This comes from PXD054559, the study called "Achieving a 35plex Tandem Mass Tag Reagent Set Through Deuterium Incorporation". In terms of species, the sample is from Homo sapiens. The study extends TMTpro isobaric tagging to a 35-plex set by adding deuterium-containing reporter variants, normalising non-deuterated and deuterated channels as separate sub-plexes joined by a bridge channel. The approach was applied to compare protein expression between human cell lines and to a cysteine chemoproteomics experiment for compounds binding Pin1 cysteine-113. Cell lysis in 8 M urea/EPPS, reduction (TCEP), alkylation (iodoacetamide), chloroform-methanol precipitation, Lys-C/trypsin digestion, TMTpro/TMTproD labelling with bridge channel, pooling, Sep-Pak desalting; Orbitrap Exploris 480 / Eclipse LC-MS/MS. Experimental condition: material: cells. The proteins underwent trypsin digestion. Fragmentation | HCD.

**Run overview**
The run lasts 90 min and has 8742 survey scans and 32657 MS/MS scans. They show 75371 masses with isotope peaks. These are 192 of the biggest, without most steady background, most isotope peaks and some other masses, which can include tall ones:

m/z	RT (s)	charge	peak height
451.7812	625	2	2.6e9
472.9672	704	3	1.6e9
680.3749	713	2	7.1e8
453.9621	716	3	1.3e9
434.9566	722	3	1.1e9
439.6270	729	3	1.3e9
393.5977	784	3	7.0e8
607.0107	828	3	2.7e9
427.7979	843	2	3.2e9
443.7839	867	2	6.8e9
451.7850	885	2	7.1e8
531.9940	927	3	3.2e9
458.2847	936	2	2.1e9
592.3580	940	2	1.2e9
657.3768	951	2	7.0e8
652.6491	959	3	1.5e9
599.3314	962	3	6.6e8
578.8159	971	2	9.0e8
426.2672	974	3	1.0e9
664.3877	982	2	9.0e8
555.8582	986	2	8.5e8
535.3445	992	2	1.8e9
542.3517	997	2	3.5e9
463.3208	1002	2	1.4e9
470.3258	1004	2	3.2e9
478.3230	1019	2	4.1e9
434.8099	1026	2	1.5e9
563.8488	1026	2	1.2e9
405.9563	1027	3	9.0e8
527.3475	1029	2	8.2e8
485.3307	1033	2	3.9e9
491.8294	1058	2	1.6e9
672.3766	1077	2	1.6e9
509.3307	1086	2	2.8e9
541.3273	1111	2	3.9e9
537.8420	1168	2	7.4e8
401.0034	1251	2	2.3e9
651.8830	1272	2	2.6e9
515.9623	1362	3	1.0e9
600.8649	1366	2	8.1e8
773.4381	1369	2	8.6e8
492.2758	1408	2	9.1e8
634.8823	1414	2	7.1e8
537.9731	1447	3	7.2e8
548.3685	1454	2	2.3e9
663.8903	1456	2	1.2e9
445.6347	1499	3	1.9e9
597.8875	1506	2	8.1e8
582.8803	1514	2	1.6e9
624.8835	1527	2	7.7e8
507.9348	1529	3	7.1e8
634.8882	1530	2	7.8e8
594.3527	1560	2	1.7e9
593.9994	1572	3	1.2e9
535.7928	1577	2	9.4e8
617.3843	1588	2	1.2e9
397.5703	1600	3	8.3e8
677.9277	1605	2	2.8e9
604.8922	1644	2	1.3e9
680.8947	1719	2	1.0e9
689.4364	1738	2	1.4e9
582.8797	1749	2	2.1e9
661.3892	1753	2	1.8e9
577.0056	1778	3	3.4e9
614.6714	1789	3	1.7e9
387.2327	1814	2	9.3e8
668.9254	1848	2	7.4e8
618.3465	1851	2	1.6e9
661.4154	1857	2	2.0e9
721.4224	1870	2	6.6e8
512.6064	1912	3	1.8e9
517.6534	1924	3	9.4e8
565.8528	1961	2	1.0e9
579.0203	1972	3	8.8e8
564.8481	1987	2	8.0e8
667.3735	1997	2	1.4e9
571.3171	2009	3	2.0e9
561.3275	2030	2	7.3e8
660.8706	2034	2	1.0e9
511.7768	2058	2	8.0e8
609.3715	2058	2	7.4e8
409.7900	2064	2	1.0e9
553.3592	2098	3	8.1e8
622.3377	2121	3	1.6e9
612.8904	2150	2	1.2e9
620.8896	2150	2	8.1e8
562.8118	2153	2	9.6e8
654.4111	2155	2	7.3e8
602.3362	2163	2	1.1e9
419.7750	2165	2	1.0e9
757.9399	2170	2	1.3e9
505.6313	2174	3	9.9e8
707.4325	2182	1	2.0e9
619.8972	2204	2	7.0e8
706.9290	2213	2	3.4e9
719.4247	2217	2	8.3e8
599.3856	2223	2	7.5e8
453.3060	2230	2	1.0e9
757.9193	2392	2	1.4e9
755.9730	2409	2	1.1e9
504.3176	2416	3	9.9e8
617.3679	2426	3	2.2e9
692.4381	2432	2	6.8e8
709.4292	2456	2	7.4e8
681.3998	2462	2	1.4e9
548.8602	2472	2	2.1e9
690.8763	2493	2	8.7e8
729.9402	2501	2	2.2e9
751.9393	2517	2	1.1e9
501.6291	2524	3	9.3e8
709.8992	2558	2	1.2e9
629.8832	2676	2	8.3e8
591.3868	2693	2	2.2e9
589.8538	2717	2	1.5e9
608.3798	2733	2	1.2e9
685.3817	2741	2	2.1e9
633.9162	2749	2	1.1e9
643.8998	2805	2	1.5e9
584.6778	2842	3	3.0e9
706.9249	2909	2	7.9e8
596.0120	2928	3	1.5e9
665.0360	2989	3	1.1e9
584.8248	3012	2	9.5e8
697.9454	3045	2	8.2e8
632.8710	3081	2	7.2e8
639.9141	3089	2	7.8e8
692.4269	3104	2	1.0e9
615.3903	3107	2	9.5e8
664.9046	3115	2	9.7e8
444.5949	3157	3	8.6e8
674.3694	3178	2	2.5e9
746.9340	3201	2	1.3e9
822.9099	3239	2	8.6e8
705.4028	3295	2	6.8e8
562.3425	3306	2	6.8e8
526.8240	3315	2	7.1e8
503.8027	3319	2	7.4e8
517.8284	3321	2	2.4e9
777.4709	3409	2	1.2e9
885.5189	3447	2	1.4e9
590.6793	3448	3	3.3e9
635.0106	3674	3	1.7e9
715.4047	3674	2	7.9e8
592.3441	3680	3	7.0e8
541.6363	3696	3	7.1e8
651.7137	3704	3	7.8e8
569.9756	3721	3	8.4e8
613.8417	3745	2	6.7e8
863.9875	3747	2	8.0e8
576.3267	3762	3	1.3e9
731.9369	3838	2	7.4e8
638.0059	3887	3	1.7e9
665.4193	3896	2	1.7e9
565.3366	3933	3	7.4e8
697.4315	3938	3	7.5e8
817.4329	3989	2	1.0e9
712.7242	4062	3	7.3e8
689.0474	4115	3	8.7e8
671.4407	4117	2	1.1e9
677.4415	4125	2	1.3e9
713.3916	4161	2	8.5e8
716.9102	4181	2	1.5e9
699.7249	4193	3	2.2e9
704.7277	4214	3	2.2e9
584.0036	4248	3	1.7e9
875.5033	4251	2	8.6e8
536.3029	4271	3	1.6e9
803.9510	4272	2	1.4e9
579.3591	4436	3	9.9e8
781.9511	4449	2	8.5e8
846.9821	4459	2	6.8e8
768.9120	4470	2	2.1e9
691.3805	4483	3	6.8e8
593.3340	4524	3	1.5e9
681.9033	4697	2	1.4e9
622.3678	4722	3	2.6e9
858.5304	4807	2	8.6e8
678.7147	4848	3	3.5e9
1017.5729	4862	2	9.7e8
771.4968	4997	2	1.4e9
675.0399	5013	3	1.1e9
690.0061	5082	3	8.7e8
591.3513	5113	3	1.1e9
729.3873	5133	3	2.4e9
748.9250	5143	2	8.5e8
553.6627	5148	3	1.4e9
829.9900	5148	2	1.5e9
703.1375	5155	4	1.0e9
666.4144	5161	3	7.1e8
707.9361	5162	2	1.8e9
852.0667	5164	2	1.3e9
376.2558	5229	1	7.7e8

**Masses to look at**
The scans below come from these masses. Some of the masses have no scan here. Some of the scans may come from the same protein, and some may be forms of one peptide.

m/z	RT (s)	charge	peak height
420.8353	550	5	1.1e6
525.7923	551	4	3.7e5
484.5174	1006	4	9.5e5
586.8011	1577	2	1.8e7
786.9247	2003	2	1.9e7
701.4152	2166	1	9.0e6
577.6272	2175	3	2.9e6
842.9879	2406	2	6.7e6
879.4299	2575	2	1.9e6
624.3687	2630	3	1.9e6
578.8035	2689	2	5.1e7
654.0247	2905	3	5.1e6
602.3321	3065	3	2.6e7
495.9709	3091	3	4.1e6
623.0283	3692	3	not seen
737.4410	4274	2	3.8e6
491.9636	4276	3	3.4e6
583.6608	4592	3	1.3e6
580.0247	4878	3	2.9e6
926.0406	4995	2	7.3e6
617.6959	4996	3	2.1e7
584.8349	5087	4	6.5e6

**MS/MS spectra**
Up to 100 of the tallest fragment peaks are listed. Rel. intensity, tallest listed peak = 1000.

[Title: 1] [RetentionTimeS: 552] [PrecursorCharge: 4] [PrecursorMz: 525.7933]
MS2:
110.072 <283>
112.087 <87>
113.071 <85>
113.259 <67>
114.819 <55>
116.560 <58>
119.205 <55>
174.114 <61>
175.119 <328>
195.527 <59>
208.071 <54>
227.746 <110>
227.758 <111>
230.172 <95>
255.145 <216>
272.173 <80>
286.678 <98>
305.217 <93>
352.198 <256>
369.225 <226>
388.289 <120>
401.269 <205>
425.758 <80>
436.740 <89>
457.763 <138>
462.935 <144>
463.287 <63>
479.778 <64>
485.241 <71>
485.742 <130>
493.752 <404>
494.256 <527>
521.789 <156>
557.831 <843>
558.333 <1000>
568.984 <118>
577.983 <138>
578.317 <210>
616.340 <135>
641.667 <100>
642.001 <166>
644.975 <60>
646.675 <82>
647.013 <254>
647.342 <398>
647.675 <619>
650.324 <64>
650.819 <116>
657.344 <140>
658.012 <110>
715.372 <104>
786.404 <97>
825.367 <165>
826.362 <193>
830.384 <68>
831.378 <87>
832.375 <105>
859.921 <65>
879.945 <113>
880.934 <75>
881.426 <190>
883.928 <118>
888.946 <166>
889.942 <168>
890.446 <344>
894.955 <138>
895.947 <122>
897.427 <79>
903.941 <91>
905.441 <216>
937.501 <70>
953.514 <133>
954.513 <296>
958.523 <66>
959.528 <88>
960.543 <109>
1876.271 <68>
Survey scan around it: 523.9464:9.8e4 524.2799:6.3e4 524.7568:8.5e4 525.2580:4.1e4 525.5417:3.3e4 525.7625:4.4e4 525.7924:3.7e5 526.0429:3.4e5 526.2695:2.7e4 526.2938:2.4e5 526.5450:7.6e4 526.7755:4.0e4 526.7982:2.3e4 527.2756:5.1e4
First choice: (+304.21)-GTHDRDPSEK(+304.21)PPR 0.90
Peak annotations: 175.12 [y1], 272.17 [y2], 369.23 [y3], 401.27 [y4 2+], 557.83 [y7 2+], 463.29 [b2], 715.37 [b4], 493.75 [b6 2+], 650.32 [b9 2+], 577.98 [b10 3+], 255.15 [y2-NH3], 352.20 [y3-NH3], 485.24 [b6-NH3 2+], 954.51 [b12-H2O 2+], 110.07 [H immonium], 112.09 [R-NH3 immonium], 305.22 [whole tag], 558.33 [y7 2+ isotope], 578.32 [b10 3+ isotope]

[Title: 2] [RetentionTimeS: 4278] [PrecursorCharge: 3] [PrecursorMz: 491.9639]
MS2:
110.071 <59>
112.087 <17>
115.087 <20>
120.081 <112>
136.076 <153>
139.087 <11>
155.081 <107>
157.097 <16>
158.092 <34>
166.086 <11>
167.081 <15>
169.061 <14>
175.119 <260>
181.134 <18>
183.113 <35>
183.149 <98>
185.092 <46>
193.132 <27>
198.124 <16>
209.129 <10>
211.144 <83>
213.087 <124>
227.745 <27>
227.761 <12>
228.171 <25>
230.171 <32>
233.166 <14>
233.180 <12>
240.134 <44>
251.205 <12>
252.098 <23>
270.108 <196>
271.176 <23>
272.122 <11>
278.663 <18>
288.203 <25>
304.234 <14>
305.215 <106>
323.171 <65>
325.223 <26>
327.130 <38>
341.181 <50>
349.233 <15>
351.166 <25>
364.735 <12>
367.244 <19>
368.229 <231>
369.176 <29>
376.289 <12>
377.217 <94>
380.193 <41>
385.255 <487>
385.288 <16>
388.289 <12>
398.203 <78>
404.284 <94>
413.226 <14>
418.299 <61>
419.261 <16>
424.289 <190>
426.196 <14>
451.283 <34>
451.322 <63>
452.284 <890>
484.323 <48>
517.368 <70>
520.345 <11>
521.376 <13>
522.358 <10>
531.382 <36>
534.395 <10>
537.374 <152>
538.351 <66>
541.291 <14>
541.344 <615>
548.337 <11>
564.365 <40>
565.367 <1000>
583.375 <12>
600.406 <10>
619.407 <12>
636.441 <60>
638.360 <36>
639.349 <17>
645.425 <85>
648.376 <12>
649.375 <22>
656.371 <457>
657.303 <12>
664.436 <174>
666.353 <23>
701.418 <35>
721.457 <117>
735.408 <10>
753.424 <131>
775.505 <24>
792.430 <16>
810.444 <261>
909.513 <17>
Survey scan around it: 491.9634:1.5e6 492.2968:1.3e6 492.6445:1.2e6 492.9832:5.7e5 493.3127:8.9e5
First choice: (+304.21)-FLVGPDGVPLR 0.99
Peak annotations: 175.12 [y1], 288.20 [y2], 385.26 [y3], 193.13 [y3 2+], 484.32 [y4], 541.34 [y5], 271.18 [y5 2+], 656.37 [y6], 753.42 [y7], 377.22 [y7 2+], 810.44 [y8], 909.51 [y9], 452.28 [b1], 565.37 [b2], 664.44 [b3], 721.46 [b4], 158.09 [y1-NH3], 367.24 [y3-H2O], 368.23 [y3-NH3], 638.36 [y6-H2O], 639.35 [y6-NH3], 735.41 [y7-H2O], 792.43 [y8-H2O], 424.29 [a1], 537.37 [a2], 636.44 [a3], 155.08 [internal GP], 157.10 [internal VG], 183.15 [internal PL-CO], 185.09 [internal PD-CO], 211.14 [internal PL], 213.09 [internal PD], 270.11 [internal GPD], 272.12 [internal DGV], 327.13 [internal GPDG], 369.18 [internal VGPD], 112.09 [R-NH3 immonium], 120.08 [F immonium], 305.22 [whole tag]

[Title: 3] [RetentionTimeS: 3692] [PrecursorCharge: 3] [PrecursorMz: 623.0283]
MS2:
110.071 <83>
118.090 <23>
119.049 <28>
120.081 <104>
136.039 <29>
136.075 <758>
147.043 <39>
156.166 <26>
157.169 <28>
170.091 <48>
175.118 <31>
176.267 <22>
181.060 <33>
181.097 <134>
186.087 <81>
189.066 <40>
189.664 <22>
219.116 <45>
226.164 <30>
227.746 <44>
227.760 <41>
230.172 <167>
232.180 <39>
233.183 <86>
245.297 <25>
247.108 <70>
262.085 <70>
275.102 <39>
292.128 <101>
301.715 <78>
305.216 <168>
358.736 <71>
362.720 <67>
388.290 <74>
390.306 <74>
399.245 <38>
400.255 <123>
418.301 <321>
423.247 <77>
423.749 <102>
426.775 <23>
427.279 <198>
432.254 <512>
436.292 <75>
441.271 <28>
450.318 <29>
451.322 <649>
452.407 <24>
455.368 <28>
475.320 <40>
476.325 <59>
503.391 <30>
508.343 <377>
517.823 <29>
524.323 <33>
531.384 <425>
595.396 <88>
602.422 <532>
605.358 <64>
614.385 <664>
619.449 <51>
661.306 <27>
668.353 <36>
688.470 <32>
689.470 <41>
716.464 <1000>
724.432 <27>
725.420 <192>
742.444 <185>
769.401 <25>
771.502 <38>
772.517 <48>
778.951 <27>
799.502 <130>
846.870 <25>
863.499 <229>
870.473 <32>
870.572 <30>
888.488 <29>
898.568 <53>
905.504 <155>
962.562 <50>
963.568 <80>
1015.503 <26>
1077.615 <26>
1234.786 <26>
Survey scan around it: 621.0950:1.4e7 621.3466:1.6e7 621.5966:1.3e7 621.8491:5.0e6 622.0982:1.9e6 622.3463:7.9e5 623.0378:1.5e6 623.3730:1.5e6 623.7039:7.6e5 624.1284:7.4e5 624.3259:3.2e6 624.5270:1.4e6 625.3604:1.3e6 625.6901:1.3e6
First choice: (+304.21)-LLANM(+15.99)VYQYK(+304.21) 0.99
Peak annotations: 451.32 [y1], 226.16 [y1 2+], 614.39 [y2], 742.44 [y3], 905.50 [y4], 418.30 [b1], 531.38 [b2], 602.42 [b3], 716.46 [b4], 863.50 [b5], 962.56 [b6], 724.43 [y3-H2O], 725.42 [y3-NH3], 888.49 [y4-NH3], 799.50 [b5-CH4SO], 898.57 [b6-CH4SO], 390.31 [a1], 503.39 [a2], 688.47 [a4], 186.09 [internal AN], 262.09 [internal NM(+15.99)], 292.13 [internal YQ], 136.08 [Y immonium], 305.22 [whole tag]

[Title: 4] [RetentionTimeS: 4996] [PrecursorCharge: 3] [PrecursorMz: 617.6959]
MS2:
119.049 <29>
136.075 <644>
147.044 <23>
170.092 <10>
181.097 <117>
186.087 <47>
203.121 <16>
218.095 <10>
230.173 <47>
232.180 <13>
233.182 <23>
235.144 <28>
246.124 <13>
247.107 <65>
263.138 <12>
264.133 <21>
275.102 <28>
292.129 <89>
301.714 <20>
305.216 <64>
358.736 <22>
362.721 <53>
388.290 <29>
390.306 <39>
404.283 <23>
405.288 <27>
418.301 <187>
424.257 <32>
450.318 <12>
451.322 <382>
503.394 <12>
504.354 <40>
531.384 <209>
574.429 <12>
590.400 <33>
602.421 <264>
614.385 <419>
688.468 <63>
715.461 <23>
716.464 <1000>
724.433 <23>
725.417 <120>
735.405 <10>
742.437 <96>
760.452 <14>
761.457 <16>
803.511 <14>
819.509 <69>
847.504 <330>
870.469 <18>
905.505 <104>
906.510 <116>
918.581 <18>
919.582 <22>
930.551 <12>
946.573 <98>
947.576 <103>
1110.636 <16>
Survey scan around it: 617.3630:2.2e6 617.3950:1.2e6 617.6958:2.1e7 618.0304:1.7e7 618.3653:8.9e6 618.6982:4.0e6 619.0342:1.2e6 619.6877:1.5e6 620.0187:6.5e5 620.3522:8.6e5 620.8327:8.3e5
Against scan 3, the neutral mass is about 16.00 Da lighter. Shared peaks include that scan's b1, b2, b3, b4, y1, y2, y3 and y4. Moved by the same mass: scan 3's b5 to 847.50, b6 to 946.57.
First choice: (+304.21)-LLANMVYQYK(+304.21) 0.99
Peak annotations: 451.32 [y1], 614.39 [y2], 742.44 [y3], 905.51 [y4], 418.30 [b1], 531.38 [b2], 602.42 [b3], 716.46 [b4], 847.50 [b5], 946.57 [b6], 724.43 [y3-H2O], 725.42 [y3-NH3], 390.31 [a1], 574.43 [a3], 688.47 [a4], 819.51 [a5], 918.58 [a6], 186.09 [internal AN], 235.14 [internal VY-CO], 263.14 [internal VY], 264.13 [internal YQ-CO], 292.13 [internal YQ], 136.08 [Y immonium], 305.22 [whole tag], 906.51 [y4 isotope], 947.58 [b6 isotope]

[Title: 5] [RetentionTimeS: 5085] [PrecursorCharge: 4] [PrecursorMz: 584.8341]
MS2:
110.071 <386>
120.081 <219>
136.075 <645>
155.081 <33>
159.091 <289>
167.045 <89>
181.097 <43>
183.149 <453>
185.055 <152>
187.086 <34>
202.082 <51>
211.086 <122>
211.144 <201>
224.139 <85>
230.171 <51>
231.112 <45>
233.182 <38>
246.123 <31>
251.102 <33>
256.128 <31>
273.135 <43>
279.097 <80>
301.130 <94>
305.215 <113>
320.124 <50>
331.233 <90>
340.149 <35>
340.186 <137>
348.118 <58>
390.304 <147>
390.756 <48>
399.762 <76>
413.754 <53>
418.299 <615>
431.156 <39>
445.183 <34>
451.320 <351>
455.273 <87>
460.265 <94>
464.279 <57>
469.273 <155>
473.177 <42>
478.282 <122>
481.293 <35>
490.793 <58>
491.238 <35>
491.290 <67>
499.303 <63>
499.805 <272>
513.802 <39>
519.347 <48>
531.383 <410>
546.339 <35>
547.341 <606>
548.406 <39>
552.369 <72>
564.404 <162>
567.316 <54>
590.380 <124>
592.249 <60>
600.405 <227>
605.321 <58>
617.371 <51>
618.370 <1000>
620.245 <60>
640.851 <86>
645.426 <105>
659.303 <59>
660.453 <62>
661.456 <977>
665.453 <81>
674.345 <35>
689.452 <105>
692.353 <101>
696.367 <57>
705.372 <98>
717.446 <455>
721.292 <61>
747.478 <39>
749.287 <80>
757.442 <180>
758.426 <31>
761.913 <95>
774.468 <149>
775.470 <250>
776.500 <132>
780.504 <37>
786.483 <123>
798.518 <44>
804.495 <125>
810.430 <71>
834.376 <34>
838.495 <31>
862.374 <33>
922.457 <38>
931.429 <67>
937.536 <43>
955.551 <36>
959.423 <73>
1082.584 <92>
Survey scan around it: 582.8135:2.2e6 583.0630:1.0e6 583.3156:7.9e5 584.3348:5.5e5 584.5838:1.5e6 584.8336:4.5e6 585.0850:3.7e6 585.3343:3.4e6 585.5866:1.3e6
First choice: unidentified

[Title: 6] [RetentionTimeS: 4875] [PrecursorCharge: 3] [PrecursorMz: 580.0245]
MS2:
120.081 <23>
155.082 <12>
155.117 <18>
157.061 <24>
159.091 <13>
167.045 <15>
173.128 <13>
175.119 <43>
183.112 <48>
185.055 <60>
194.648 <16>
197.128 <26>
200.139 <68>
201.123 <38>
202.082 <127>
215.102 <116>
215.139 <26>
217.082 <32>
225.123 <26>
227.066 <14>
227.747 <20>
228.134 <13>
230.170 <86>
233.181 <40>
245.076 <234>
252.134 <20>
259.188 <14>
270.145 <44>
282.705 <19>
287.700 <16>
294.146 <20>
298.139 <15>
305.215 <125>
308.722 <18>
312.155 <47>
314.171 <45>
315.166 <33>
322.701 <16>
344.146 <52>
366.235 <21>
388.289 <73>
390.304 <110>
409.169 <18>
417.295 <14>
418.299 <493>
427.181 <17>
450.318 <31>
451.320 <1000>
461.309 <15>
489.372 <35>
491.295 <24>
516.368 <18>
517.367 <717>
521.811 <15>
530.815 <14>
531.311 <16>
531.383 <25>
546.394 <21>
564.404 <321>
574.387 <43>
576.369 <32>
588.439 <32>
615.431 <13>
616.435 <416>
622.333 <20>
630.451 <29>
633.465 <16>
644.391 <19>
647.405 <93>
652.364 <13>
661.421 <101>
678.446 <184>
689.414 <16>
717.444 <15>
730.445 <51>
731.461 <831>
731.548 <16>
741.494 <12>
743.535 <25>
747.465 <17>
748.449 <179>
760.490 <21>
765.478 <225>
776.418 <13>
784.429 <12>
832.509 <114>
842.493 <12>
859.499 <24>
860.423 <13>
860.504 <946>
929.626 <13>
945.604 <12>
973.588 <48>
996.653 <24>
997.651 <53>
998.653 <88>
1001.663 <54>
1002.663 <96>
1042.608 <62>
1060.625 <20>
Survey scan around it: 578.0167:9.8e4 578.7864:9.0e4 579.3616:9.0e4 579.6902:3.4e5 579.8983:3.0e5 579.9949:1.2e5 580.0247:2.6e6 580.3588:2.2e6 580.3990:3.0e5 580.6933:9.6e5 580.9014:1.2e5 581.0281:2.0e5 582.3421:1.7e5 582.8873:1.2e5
First choice: (+304.21)-IVVDELSNLK(+304.21) 0.99
Peak annotations: 451.32 [y1], 564.40 [y2], 282.71 [y2 2+], 678.45 [y3], 765.48 [y4], 418.30 [b1], 517.37 [b2], 616.44 [b3], 731.46 [b4], 860.50 [b5], 973.59 [b6], 1060.63 [b7], 546.39 [y2-H2O], 661.42 [y3-NH3], 747.47 [y4-H2O], 748.45 [y4-NH3], 842.49 [b5-H2O], 1042.61 [b7-H2O], 390.30 [a1], 489.37 [a2], 588.44 [a3], 832.51 [a5], 173.13 [internal LS-CO], 183.11 [internal LS-H2O], 200.14 [internal NL-CO], 201.12 [internal LS], 202.08 [internal SN], 215.10 [internal VD], 217.08 [internal DE-CO], 227.07 [internal DE-H2O], 228.13 [internal NL], 245.08 [internal DE], 314.17 [internal VVD], 315.17 [internal LSN], 344.15 [internal VDE], 305.22 [whole tag]

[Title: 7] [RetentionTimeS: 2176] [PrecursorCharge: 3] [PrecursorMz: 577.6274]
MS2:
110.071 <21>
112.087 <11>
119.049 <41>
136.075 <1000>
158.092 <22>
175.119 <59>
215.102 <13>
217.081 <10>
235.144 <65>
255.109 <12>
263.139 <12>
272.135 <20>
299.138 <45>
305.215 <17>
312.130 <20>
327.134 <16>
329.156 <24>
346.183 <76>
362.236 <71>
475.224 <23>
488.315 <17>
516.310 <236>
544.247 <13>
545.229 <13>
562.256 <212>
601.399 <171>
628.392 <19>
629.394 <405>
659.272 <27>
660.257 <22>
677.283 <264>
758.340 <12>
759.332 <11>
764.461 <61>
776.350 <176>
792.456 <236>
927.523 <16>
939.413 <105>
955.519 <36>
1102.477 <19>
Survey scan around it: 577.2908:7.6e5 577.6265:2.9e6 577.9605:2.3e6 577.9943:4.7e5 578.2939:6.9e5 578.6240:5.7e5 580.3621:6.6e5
First choice: (+304.21)-GPGLYYVDSEGNR 0.99
Peak annotations: 175.12 [y1], 346.18 [y3], 475.22 [y4], 562.26 [y5], 677.28 [y6], 776.35 [y7], 939.41 [y8], 1102.48 [y9], 362.24 [b1], 516.31 [b3], 629.39 [b4], 792.46 [b5], 955.52 [b6], 158.09 [y1-NH3], 272.14 [y2-NH3], 329.16 [y3-NH3], 544.25 [y5-H2O], 545.23 [y5-NH3], 659.27 [y6-H2O], 660.26 [y6-NH3], 758.34 [y7-H2O], 759.33 [y7-NH3], 488.32 [a3], 601.40 [a4], 764.46 [a5], 927.52 [a6], 215.10 [internal VD], 217.08 [internal SE], 235.14 [internal YV-CO], 263.14 [internal YV], 299.14 [internal YY-CO], 327.13 [internal YY], 112.09 [R-NH3 immonium], 136.08 [Y immonium], 305.22 [whole tag]

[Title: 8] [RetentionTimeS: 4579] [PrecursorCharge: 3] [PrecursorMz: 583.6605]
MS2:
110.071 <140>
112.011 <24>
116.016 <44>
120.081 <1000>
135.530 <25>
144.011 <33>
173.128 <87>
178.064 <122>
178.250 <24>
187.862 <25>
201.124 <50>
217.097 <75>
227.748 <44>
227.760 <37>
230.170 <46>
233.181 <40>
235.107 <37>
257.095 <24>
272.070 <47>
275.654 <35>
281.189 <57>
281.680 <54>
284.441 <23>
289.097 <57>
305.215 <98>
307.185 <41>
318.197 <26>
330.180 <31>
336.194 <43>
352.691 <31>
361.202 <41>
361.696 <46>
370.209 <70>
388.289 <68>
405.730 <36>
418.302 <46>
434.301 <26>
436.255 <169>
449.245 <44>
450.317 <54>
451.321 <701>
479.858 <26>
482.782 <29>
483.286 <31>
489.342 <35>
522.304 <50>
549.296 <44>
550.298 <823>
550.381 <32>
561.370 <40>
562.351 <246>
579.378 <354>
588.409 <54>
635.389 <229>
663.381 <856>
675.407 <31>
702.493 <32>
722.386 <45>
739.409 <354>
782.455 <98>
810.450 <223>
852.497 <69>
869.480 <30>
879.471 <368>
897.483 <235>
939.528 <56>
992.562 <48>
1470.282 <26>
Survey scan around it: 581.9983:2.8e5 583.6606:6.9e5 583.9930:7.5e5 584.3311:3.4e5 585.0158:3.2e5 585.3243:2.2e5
First choice: (+304.21)-MNLFSLC(+57.02)QK(+304.21) 0.99
Peak annotations: 451.32 [y1], 579.38 [y2], 739.41 [y3], 370.21 [y3 2+], 852.50 [y4], 939.53 [y5], 436.26 [b1], 550.30 [b2], 663.38 [b3], 810.45 [b4], 897.48 [b5], 561.37 [y2-H2O], 562.35 [y2-NH3], 281.68 [y2-NH3 2+], 722.39 [y3-NH3], 361.70 [y3-NH3 2+], 879.47 [b5-H2O], 992.56 [b6-H2O], 522.30 [a2], 635.39 [a3], 782.46 [a4], 173.13 [internal SL-CO], 201.12 [internal SL], 217.10 [internal FS-H2O], 235.11 [internal FS], 289.10 [internal C(+57.02)Q], 120.08 [F immonium], 305.22 [whole tag]

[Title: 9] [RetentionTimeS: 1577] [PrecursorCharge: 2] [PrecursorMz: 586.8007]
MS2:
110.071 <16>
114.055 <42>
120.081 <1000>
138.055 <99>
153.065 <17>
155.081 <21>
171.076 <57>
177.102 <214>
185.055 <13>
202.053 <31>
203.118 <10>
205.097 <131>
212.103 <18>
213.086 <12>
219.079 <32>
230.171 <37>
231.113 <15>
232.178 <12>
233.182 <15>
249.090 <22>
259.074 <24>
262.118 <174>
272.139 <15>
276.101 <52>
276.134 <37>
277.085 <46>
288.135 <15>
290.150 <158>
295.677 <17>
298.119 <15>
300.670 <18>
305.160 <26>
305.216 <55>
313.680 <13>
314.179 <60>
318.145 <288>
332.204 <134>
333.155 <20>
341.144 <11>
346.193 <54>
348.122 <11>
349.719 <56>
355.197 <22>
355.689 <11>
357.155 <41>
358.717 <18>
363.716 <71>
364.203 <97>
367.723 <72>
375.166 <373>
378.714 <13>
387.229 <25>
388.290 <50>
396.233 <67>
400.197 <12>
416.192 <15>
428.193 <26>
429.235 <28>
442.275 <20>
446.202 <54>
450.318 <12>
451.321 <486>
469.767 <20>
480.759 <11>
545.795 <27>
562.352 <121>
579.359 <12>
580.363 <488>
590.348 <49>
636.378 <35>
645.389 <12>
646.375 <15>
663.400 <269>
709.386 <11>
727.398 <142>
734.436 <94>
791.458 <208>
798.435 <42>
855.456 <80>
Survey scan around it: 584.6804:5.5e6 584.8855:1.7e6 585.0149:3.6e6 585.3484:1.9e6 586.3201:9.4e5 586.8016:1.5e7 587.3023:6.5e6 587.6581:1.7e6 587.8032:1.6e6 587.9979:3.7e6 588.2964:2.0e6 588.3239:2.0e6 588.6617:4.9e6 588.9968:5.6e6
First choice: (+42.01)-AGFGAM(+15.99)EK(+304.21) 0.99
Peak annotations: 451.32 [y1], 580.36 [y2], 727.40 [y3], 798.44 [y4], 855.46 [y5], 114.06 [b1], 171.08 [b2], 318.15 [b3], 375.17 [b4], 446.20 [b5], 562.35 [y2-H2O], 663.40 [y3-CH4SO], 709.39 [y3-H2O], 734.44 [y4-CH4SO], 791.46 [y5-CH4SO], 153.07 [b2-H2O], 357.16 [b4-H2O], 428.19 [b5-H2O], 290.15 [a3], 177.10 [internal GF-CO], 205.10 [internal GF], 219.08 [internal AM(+15.99)], 249.09 [internal M(+15.99)E-CO], 259.07 [internal M(+15.99)E-H2O], 262.12 [internal GFG], 276.10 [internal GAM(+15.99)], 276.13 [internal FGA], 277.09 [internal M(+15.99)E], 333.16 [internal GFGA], 348.12 [internal AM(+15.99)E], 120.08 [F immonium], 305.22 [whole tag]

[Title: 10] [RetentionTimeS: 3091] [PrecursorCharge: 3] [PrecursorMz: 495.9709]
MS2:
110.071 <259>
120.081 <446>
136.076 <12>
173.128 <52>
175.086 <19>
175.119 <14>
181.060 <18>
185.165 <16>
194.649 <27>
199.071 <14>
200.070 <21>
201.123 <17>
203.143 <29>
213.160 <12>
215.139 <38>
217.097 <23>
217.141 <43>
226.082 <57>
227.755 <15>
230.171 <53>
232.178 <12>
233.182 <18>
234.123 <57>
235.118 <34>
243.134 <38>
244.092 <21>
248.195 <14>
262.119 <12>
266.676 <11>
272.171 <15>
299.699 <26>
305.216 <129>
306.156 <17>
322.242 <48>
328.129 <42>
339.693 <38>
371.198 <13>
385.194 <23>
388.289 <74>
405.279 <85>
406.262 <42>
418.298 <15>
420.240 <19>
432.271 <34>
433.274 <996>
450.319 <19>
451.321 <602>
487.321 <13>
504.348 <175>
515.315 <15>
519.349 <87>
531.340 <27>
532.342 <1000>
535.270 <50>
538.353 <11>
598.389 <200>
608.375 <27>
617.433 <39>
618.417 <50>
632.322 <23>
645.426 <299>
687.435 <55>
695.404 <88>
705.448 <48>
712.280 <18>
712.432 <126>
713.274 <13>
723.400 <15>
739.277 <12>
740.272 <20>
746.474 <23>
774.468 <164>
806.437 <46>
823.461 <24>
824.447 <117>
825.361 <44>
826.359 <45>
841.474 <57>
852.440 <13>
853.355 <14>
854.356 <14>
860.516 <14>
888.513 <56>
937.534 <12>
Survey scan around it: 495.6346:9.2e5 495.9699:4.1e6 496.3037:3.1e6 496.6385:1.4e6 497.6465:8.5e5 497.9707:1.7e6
First choice: (+304.21)-QVLENFK(+304.21) 0.99
Peak annotations: 451.32 [y1], 598.39 [y2], 299.70 [y2 2+], 712.43 [y3], 841.47 [y4], 433.27 [b1], 532.34 [b2], 645.43 [b3], 774.47 [b4], 888.51 [b5], 695.40 [y3-NH3], 823.46 [y4-H2O], 824.45 [y4-NH3], 937.53 [y5-NH3], 515.32 [b2-NH3], 405.28 [a1], 504.35 [a2], 617.43 [a3], 746.47 [a4], 860.52 [a5], 185.17 [internal VL-CO], 213.16 [internal VL], 215.14 [internal LE-CO], 226.08 [internal EN-H2O], 234.12 [internal NF-CO], 243.13 [internal LE], 244.09 [internal EN], 262.12 [internal NF], 120.08 [F immonium], 305.22 [whole tag]

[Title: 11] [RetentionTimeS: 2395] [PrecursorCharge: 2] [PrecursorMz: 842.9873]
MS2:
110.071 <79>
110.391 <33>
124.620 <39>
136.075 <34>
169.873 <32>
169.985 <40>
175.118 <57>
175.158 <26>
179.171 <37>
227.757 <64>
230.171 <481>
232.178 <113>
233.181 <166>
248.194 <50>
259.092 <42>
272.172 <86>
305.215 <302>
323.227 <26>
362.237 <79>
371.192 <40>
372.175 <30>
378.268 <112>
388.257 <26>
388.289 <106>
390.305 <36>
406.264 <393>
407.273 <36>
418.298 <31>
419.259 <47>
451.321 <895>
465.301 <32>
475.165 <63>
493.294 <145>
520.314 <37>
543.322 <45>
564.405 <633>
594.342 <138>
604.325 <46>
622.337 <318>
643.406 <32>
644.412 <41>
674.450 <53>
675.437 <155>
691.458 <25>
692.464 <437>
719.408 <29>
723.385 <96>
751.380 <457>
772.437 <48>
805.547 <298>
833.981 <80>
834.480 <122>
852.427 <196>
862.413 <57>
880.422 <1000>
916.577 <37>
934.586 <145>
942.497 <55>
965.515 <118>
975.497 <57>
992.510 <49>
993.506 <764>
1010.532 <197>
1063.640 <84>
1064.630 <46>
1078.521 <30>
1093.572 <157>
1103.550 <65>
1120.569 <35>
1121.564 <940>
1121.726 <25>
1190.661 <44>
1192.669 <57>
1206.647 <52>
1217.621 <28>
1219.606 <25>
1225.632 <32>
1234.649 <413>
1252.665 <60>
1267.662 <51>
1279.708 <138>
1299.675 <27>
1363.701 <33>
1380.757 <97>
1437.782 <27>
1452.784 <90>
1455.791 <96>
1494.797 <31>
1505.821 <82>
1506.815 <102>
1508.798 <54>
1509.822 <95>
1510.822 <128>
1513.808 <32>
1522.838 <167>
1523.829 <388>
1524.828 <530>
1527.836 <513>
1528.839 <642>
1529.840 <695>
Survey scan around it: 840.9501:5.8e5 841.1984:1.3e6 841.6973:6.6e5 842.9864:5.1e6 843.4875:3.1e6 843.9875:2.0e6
First choice: (+304.21)-TSEEELQLK(+304.21) 0.99
Peak annotations: 451.32 [y1], 564.41 [y2], 692.46 [y3], 805.55 [y4], 934.59 [y5], 1063.64 [y6], 1192.67 [y7], 1279.71 [y8], 406.26 [b1], 493.29 [b2], 622.34 [b3], 751.38 [b4], 880.42 [b5], 993.51 [b6], 1121.56 [b7], 1234.65 [b8], 674.45 [y3-H2O], 675.44 [y3-NH3], 916.58 [y5-H2O], 604.33 [b3-H2O], 862.41 [b5-H2O], 975.50 [b6-H2O], 1103.55 [b7-H2O], 1217.62 [b8-NH3], 378.27 [a1], 465.30 [a2], 594.34 [a3], 723.39 [a4], 852.43 [a5], 965.52 [a6], 1093.57 [a7], 1206.65 [a8], 833.98 [precursor-H2O 2+], 259.09 [internal EE], 371.19 [internal ELQ], 372.18 [internal EEL], 475.17 [internal SEEE], 305.22 [whole tag], 834.48 [precursor-H2O 2+ isotope]

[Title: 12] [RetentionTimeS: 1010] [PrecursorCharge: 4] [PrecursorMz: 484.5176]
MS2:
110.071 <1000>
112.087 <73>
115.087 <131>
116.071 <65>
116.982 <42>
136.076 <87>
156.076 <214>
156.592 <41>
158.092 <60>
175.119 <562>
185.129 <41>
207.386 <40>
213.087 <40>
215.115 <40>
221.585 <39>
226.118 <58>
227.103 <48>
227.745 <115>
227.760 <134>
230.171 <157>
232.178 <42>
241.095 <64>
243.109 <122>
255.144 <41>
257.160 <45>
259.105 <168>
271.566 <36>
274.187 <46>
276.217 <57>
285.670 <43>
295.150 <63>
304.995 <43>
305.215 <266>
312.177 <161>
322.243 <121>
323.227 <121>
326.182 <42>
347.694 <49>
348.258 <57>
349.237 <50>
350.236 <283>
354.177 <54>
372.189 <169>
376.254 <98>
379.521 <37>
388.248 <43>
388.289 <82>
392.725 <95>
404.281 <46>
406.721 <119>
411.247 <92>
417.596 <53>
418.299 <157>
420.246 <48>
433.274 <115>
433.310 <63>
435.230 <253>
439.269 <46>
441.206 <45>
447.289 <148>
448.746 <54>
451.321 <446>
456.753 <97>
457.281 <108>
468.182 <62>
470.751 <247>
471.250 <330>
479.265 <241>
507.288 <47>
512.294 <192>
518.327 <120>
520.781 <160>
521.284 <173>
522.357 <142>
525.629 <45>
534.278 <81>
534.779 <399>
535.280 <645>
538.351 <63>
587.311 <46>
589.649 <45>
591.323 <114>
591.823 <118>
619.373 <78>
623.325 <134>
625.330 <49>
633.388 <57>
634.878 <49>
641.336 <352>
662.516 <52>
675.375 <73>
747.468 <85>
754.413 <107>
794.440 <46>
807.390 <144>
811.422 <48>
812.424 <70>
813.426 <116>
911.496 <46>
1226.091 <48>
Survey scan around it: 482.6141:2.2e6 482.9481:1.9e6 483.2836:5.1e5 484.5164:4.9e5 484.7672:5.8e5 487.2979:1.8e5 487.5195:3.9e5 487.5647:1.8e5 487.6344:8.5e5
First choice: (+304.21)-QGQGHGAQLLETVHR 0.99
Peak annotations: 175.12 [y1], 312.18 [y2], 156.59 [y2 2+], 411.25 [y3], 512.29 [y4], 641.34 [y5], 754.41 [y6], 433.27 [b1], 675.38 [b4], 406.72 [b5 2+], 435.23 [b6 2+], 470.75 [b7 2+], 534.78 [b8 2+], 591.32 [b9 2+], 158.09 [y1-NH3], 295.15 [y2-NH3], 623.33 [y5-H2O], 243.11 [internal GQG], 110.07 [H immonium], 112.09 [R-NH3 immonium], 305.22 [whole tag], 591.82 [b9 2+ isotope]

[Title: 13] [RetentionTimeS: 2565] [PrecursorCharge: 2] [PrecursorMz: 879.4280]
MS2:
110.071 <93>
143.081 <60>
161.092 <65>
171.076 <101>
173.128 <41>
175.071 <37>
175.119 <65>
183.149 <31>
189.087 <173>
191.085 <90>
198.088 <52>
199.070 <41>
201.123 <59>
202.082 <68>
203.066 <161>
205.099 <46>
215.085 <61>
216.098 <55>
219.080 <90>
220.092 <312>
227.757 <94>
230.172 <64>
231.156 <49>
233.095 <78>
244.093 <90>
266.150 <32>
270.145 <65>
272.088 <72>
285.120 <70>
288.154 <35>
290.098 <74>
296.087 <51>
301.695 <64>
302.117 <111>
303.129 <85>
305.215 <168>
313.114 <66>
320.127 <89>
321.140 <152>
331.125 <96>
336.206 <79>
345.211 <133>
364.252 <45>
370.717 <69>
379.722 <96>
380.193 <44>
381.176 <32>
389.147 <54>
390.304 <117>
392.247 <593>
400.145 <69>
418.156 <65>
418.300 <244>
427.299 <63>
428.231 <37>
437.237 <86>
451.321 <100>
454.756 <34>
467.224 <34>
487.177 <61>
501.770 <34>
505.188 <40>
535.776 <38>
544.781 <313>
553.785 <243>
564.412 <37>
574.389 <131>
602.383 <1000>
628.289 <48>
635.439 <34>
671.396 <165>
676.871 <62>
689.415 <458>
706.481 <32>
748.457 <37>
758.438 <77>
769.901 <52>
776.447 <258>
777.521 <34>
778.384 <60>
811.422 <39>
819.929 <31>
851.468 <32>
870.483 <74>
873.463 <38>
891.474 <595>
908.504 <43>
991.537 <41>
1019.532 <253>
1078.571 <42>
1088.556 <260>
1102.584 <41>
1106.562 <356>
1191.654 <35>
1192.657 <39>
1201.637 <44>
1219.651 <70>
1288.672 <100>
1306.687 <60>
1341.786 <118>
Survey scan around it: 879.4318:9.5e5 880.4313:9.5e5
First choice: (+304.21)-SPISSDQSLSMTSN 0.99
Peak annotations: 220.09 [y2], 321.14 [y3], 392.25 [b1], 602.38 [b3], 689.42 [b4], 776.45 [b5], 891.47 [b6], 1019.53 [b7], 1106.56 [b8], 1219.65 [b9], 1306.69 [b10], 202.08 [y2-H2O], 203.07 [y2-NH3], 303.13 [y3-H2O], 758.44 [b5-H2O], 873.46 [b6-H2O], 1088.56 [b8-H2O], 1201.64 [b9-H2O], 1288.67 [b10-H2O], 364.25 [a1], 574.39 [a3], 748.46 [a5], 991.54 [a7], 1078.57 [a8], 1191.65 [a9], 161.09 [internal TS-CO], 171.08 [internal TS-H2O], 173.13 [internal IS-CO], 175.07 [internal SS], 189.09 [internal TS], 191.09 [internal SM-CO], 198.09 [internal QS-H2O], 201.12 [internal IS], 205.10 [internal MT-CO], 215.09 [internal MT-H2O], 216.10 [internal QS], 219.08 [internal SM], 233.10 [internal MT], 244.09 [internal DQ], 270.15 [internal ISS-H2O], 272.09 [internal SSD-H2O], 288.15 [internal ISS], 290.10 [internal SSD], 302.12 [internal SMT-H2O], 313.11 [internal SDQ-H2O], 320.13 [internal SMT], 331.13 [internal SDQ], 418.16 [internal SSDQ], 628.29 [internal PISSDQ], 305.22 [whole tag], 1192.66 [a9 isotope]

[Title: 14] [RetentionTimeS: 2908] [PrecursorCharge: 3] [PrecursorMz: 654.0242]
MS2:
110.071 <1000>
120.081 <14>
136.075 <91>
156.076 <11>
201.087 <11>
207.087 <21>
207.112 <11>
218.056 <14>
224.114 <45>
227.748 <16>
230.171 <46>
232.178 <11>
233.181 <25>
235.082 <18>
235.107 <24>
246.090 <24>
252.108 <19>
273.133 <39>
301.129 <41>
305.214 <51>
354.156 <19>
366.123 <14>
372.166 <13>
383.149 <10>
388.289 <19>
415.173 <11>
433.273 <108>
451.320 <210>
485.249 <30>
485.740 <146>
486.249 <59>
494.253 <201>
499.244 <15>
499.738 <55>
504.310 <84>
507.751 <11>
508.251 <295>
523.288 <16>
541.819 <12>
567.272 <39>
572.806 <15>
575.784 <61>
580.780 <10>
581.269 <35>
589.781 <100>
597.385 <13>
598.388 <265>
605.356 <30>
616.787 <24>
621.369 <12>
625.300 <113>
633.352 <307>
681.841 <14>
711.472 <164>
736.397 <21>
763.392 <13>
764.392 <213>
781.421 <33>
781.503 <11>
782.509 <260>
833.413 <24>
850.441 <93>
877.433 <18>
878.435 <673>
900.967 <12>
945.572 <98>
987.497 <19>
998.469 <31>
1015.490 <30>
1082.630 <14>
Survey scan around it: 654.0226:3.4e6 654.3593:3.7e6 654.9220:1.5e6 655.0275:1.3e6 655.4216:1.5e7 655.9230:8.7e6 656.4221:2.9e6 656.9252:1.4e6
First choice: (+304.21)-QAEMNHYALFK(+304.21) 0.99
Peak annotations: 451.32 [y1], 598.39 [y2], 711.47 [y3], 782.51 [y4], 945.57 [y5], 1082.63 [y6], 541.82 [y6 2+], 433.27 [b1], 504.31 [b2], 633.35 [b3], 764.39 [b4], 878.44 [b5], 1015.49 [b6], 508.25 [b6 2+], 589.78 [b7 2+], 625.30 [b8 2+], 681.84 [b9 2+], 998.47 [b6-NH3], 499.24 [b6-H2O 2+], 499.74 [b6-NH3 2+], 580.78 [b7-H2O 2+], 581.27 [b7-NH3 2+], 616.79 [b8-NH3 2+], 605.36 [a3], 736.40 [a4], 850.44 [a5], 987.50 [a6], 201.09 [internal AE], 207.11 [internal YA-CO], 224.11 [internal NH-CO], 235.11 [internal YA], 246.09 [internal MN], 252.11 [internal NH], 273.13 [internal HY-CO], 301.13 [internal HY], 372.17 [internal HYA], 383.15 [internal MNH], 415.17 [internal NHY], 485.25 [internal HYAL], 110.07 [H immonium], 120.08 [F immonium], 136.08 [Y immonium], 305.21 [whole tag]

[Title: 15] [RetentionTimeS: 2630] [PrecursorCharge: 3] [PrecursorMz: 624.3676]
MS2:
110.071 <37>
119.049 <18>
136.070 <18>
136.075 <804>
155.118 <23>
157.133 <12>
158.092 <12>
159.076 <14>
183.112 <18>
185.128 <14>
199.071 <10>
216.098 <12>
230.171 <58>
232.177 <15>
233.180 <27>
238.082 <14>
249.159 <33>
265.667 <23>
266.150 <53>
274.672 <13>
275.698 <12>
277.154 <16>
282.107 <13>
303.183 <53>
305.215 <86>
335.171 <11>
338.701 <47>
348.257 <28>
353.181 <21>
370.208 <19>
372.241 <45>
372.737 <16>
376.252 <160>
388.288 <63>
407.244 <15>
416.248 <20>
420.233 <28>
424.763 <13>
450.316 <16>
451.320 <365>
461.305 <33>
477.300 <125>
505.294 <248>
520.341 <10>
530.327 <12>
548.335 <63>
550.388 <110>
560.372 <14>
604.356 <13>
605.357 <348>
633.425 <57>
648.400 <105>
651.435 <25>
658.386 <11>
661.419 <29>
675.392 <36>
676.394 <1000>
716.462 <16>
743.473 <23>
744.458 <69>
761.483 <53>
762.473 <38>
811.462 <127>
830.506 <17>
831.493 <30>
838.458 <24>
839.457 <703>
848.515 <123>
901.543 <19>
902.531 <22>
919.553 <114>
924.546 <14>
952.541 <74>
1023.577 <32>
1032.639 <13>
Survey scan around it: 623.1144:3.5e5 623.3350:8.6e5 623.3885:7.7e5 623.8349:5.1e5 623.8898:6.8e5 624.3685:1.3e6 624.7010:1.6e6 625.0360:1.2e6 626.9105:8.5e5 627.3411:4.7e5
First choice: (+304.21)-ATAGAYIASQT(-18.01)VK(+304.21) 0.85; or something else 0.15
Peak annotations: 451.32 [y1], 550.39 [y2], 275.70 [y2 2+], 633.43 [y3], 761.48 [y4], 848.52 [y5], 424.76 [y5 2+], 919.55 [y6], 1032.64 [y7], 376.25 [b1], 477.30 [b2], 548.34 [b3], 605.36 [b4], 676.39 [b5], 839.46 [b6], 952.54 [b7], 1023.58 [b8], 743.47 [y4-H2O], 744.46 [y4-NH3], 372.24 [y4-H2O 2+], 830.51 [y5-H2O], 831.49 [y5-NH3], 416.25 [y5-NH3 2+], 901.54 [y6-H2O], 902.53 [y6-NH3], 530.33 [b3-H2O], 658.39 [b5-H2O], 348.26 [a1], 520.34 [a3], 648.40 [a5], 811.46 [a6], 924.55 [a7], 155.12 [internal T(-18.01)V-CO], 157.13 [internal IA-CO], 159.08 [internal AS], 183.11 [internal T(-18.01)V], 185.13 [internal IA], 216.10 [internal SQ], 249.16 [internal YI-CO], 277.15 [internal YI], 136.08 [Y immonium], 305.22 [whole tag]

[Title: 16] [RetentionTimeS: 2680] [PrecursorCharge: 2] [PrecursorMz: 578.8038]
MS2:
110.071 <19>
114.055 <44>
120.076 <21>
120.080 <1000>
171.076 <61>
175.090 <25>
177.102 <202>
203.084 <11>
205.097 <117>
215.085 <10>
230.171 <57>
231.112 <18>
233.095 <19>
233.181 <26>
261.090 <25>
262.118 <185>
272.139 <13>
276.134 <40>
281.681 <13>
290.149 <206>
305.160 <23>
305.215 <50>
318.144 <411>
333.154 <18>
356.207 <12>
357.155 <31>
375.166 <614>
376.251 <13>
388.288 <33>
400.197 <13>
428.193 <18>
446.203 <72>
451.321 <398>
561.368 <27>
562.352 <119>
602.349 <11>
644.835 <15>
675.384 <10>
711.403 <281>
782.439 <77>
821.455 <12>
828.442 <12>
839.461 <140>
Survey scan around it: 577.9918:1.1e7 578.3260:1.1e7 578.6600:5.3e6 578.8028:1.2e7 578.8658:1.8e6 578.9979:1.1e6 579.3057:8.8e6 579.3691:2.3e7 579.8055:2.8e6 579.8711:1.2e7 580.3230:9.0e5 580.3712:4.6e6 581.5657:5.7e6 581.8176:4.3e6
Compared with scan 9, the neutral mass is about 15.99 Da lighter. Shared peaks include that scan's b1, b2, b3, b4, b5 and y1. Shifted by that mass: that scan's y3 to 711.40, y4 to 782.44, y5 to 839.46.
First choice: (+42.01)-AGFGAMEK(+304.21) 0.99
Peak annotations: 451.32 [y1], 711.40 [y3], 782.44 [y4], 839.46 [y5], 114.06 [b1], 171.08 [b2], 318.14 [b3], 375.17 [b4], 446.20 [b5], 562.35 [y2-H2O], 821.46 [y5-H2O], 357.16 [b4-H2O], 428.19 [b5-H2O], 290.15 [a3], 175.09 [internal AM-CO], 177.10 [internal GF-CO], 203.08 [internal AM], 205.10 [internal GF], 233.10 [internal ME-CO], 261.09 [internal ME], 262.12 [internal GFG], 276.13 [internal FGA], 333.15 [internal GFGA], 120.08 [F immonium], 305.22 [whole tag]

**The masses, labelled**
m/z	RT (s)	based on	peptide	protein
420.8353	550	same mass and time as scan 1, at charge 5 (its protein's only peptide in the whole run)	(+304.21)-GTHDRDPSEK(+304.21)PPR	ZNF622 (rests on one peptide)
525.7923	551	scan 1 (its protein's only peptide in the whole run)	(+304.21)-GTHDRDPSEK(+304.21)PPR	ZNF622 (rests on one peptide)
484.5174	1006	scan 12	(+304.21)-QGQGHGAQLLETVHR	HAT1
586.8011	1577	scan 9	(+42.01)-AGFGAM(+15.99)EK(+304.21)	HAT1
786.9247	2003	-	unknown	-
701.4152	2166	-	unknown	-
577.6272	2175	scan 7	(+304.21)-GPGLYYVDSEGNR	PSMB5
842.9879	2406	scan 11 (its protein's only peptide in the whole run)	(+304.21)-TSEEELQLK(+304.21)	ALG6 (rests on one peptide)
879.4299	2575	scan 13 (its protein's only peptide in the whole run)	(+304.21)-SPISSDQSLSMTSN	MED1 (rests on one peptide)
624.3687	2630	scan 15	(+304.21)-ATAGAYIASQT(-18.01)VK(+304.21)	PSMB5
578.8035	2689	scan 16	(+42.01)-AGFGAMEK(+304.21)	HAT1
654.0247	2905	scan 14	(+304.21)-QAEMNHYALFK(+304.21)	C17orf75
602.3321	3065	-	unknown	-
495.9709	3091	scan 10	(+304.21)-QVLENFK(+304.21)	C17orf75
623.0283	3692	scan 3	(+304.21)-LLANM(+15.99)VYQYK(+304.21)	PSMB5
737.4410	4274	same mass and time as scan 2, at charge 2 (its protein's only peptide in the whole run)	(+304.21)-FLVGPDGVPLR	GPX1 (rests on one peptide)
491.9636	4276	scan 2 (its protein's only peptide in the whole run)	(+304.21)-FLVGPDGVPLR	GPX1 (rests on one peptide)
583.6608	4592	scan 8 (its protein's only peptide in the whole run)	(+304.21)-MNLFSLC(+57.02)QK(+304.21)	NEK6 (rests on one peptide)
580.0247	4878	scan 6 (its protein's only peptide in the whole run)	(+304.21)-IVVDELSNLK(+304.21)	ASDURF (rests on one peptide)
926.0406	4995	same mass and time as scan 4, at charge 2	(+304.21)-LLANMVYQYK(+304.21)	PSMB5
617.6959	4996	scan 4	(+304.21)-LLANMVYQYK(+304.21)	PSMB5
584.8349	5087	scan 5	unknown	-

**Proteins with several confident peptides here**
- Scans 3, 4, 7 and 15: 3 peptides of Proteasome subunit beta type-5 (PSMB5, P28074). These scans cover residues 79-91, 141-150 and 167-179 of its 263 residues.
- Scans 9, 12 and 16: 2 peptides of Histone acetyltransferase type B catalytic subunit (HAT1, O14929). These scans cover residues 2-9 and 248-262 of its 419 residues.
- Scans 10 and 14: 2 peptides of Protein Njmu-R1 (C17orf75, Q9HAS0). These scans cover residues 317-323 and 339-349 of its 396 residues.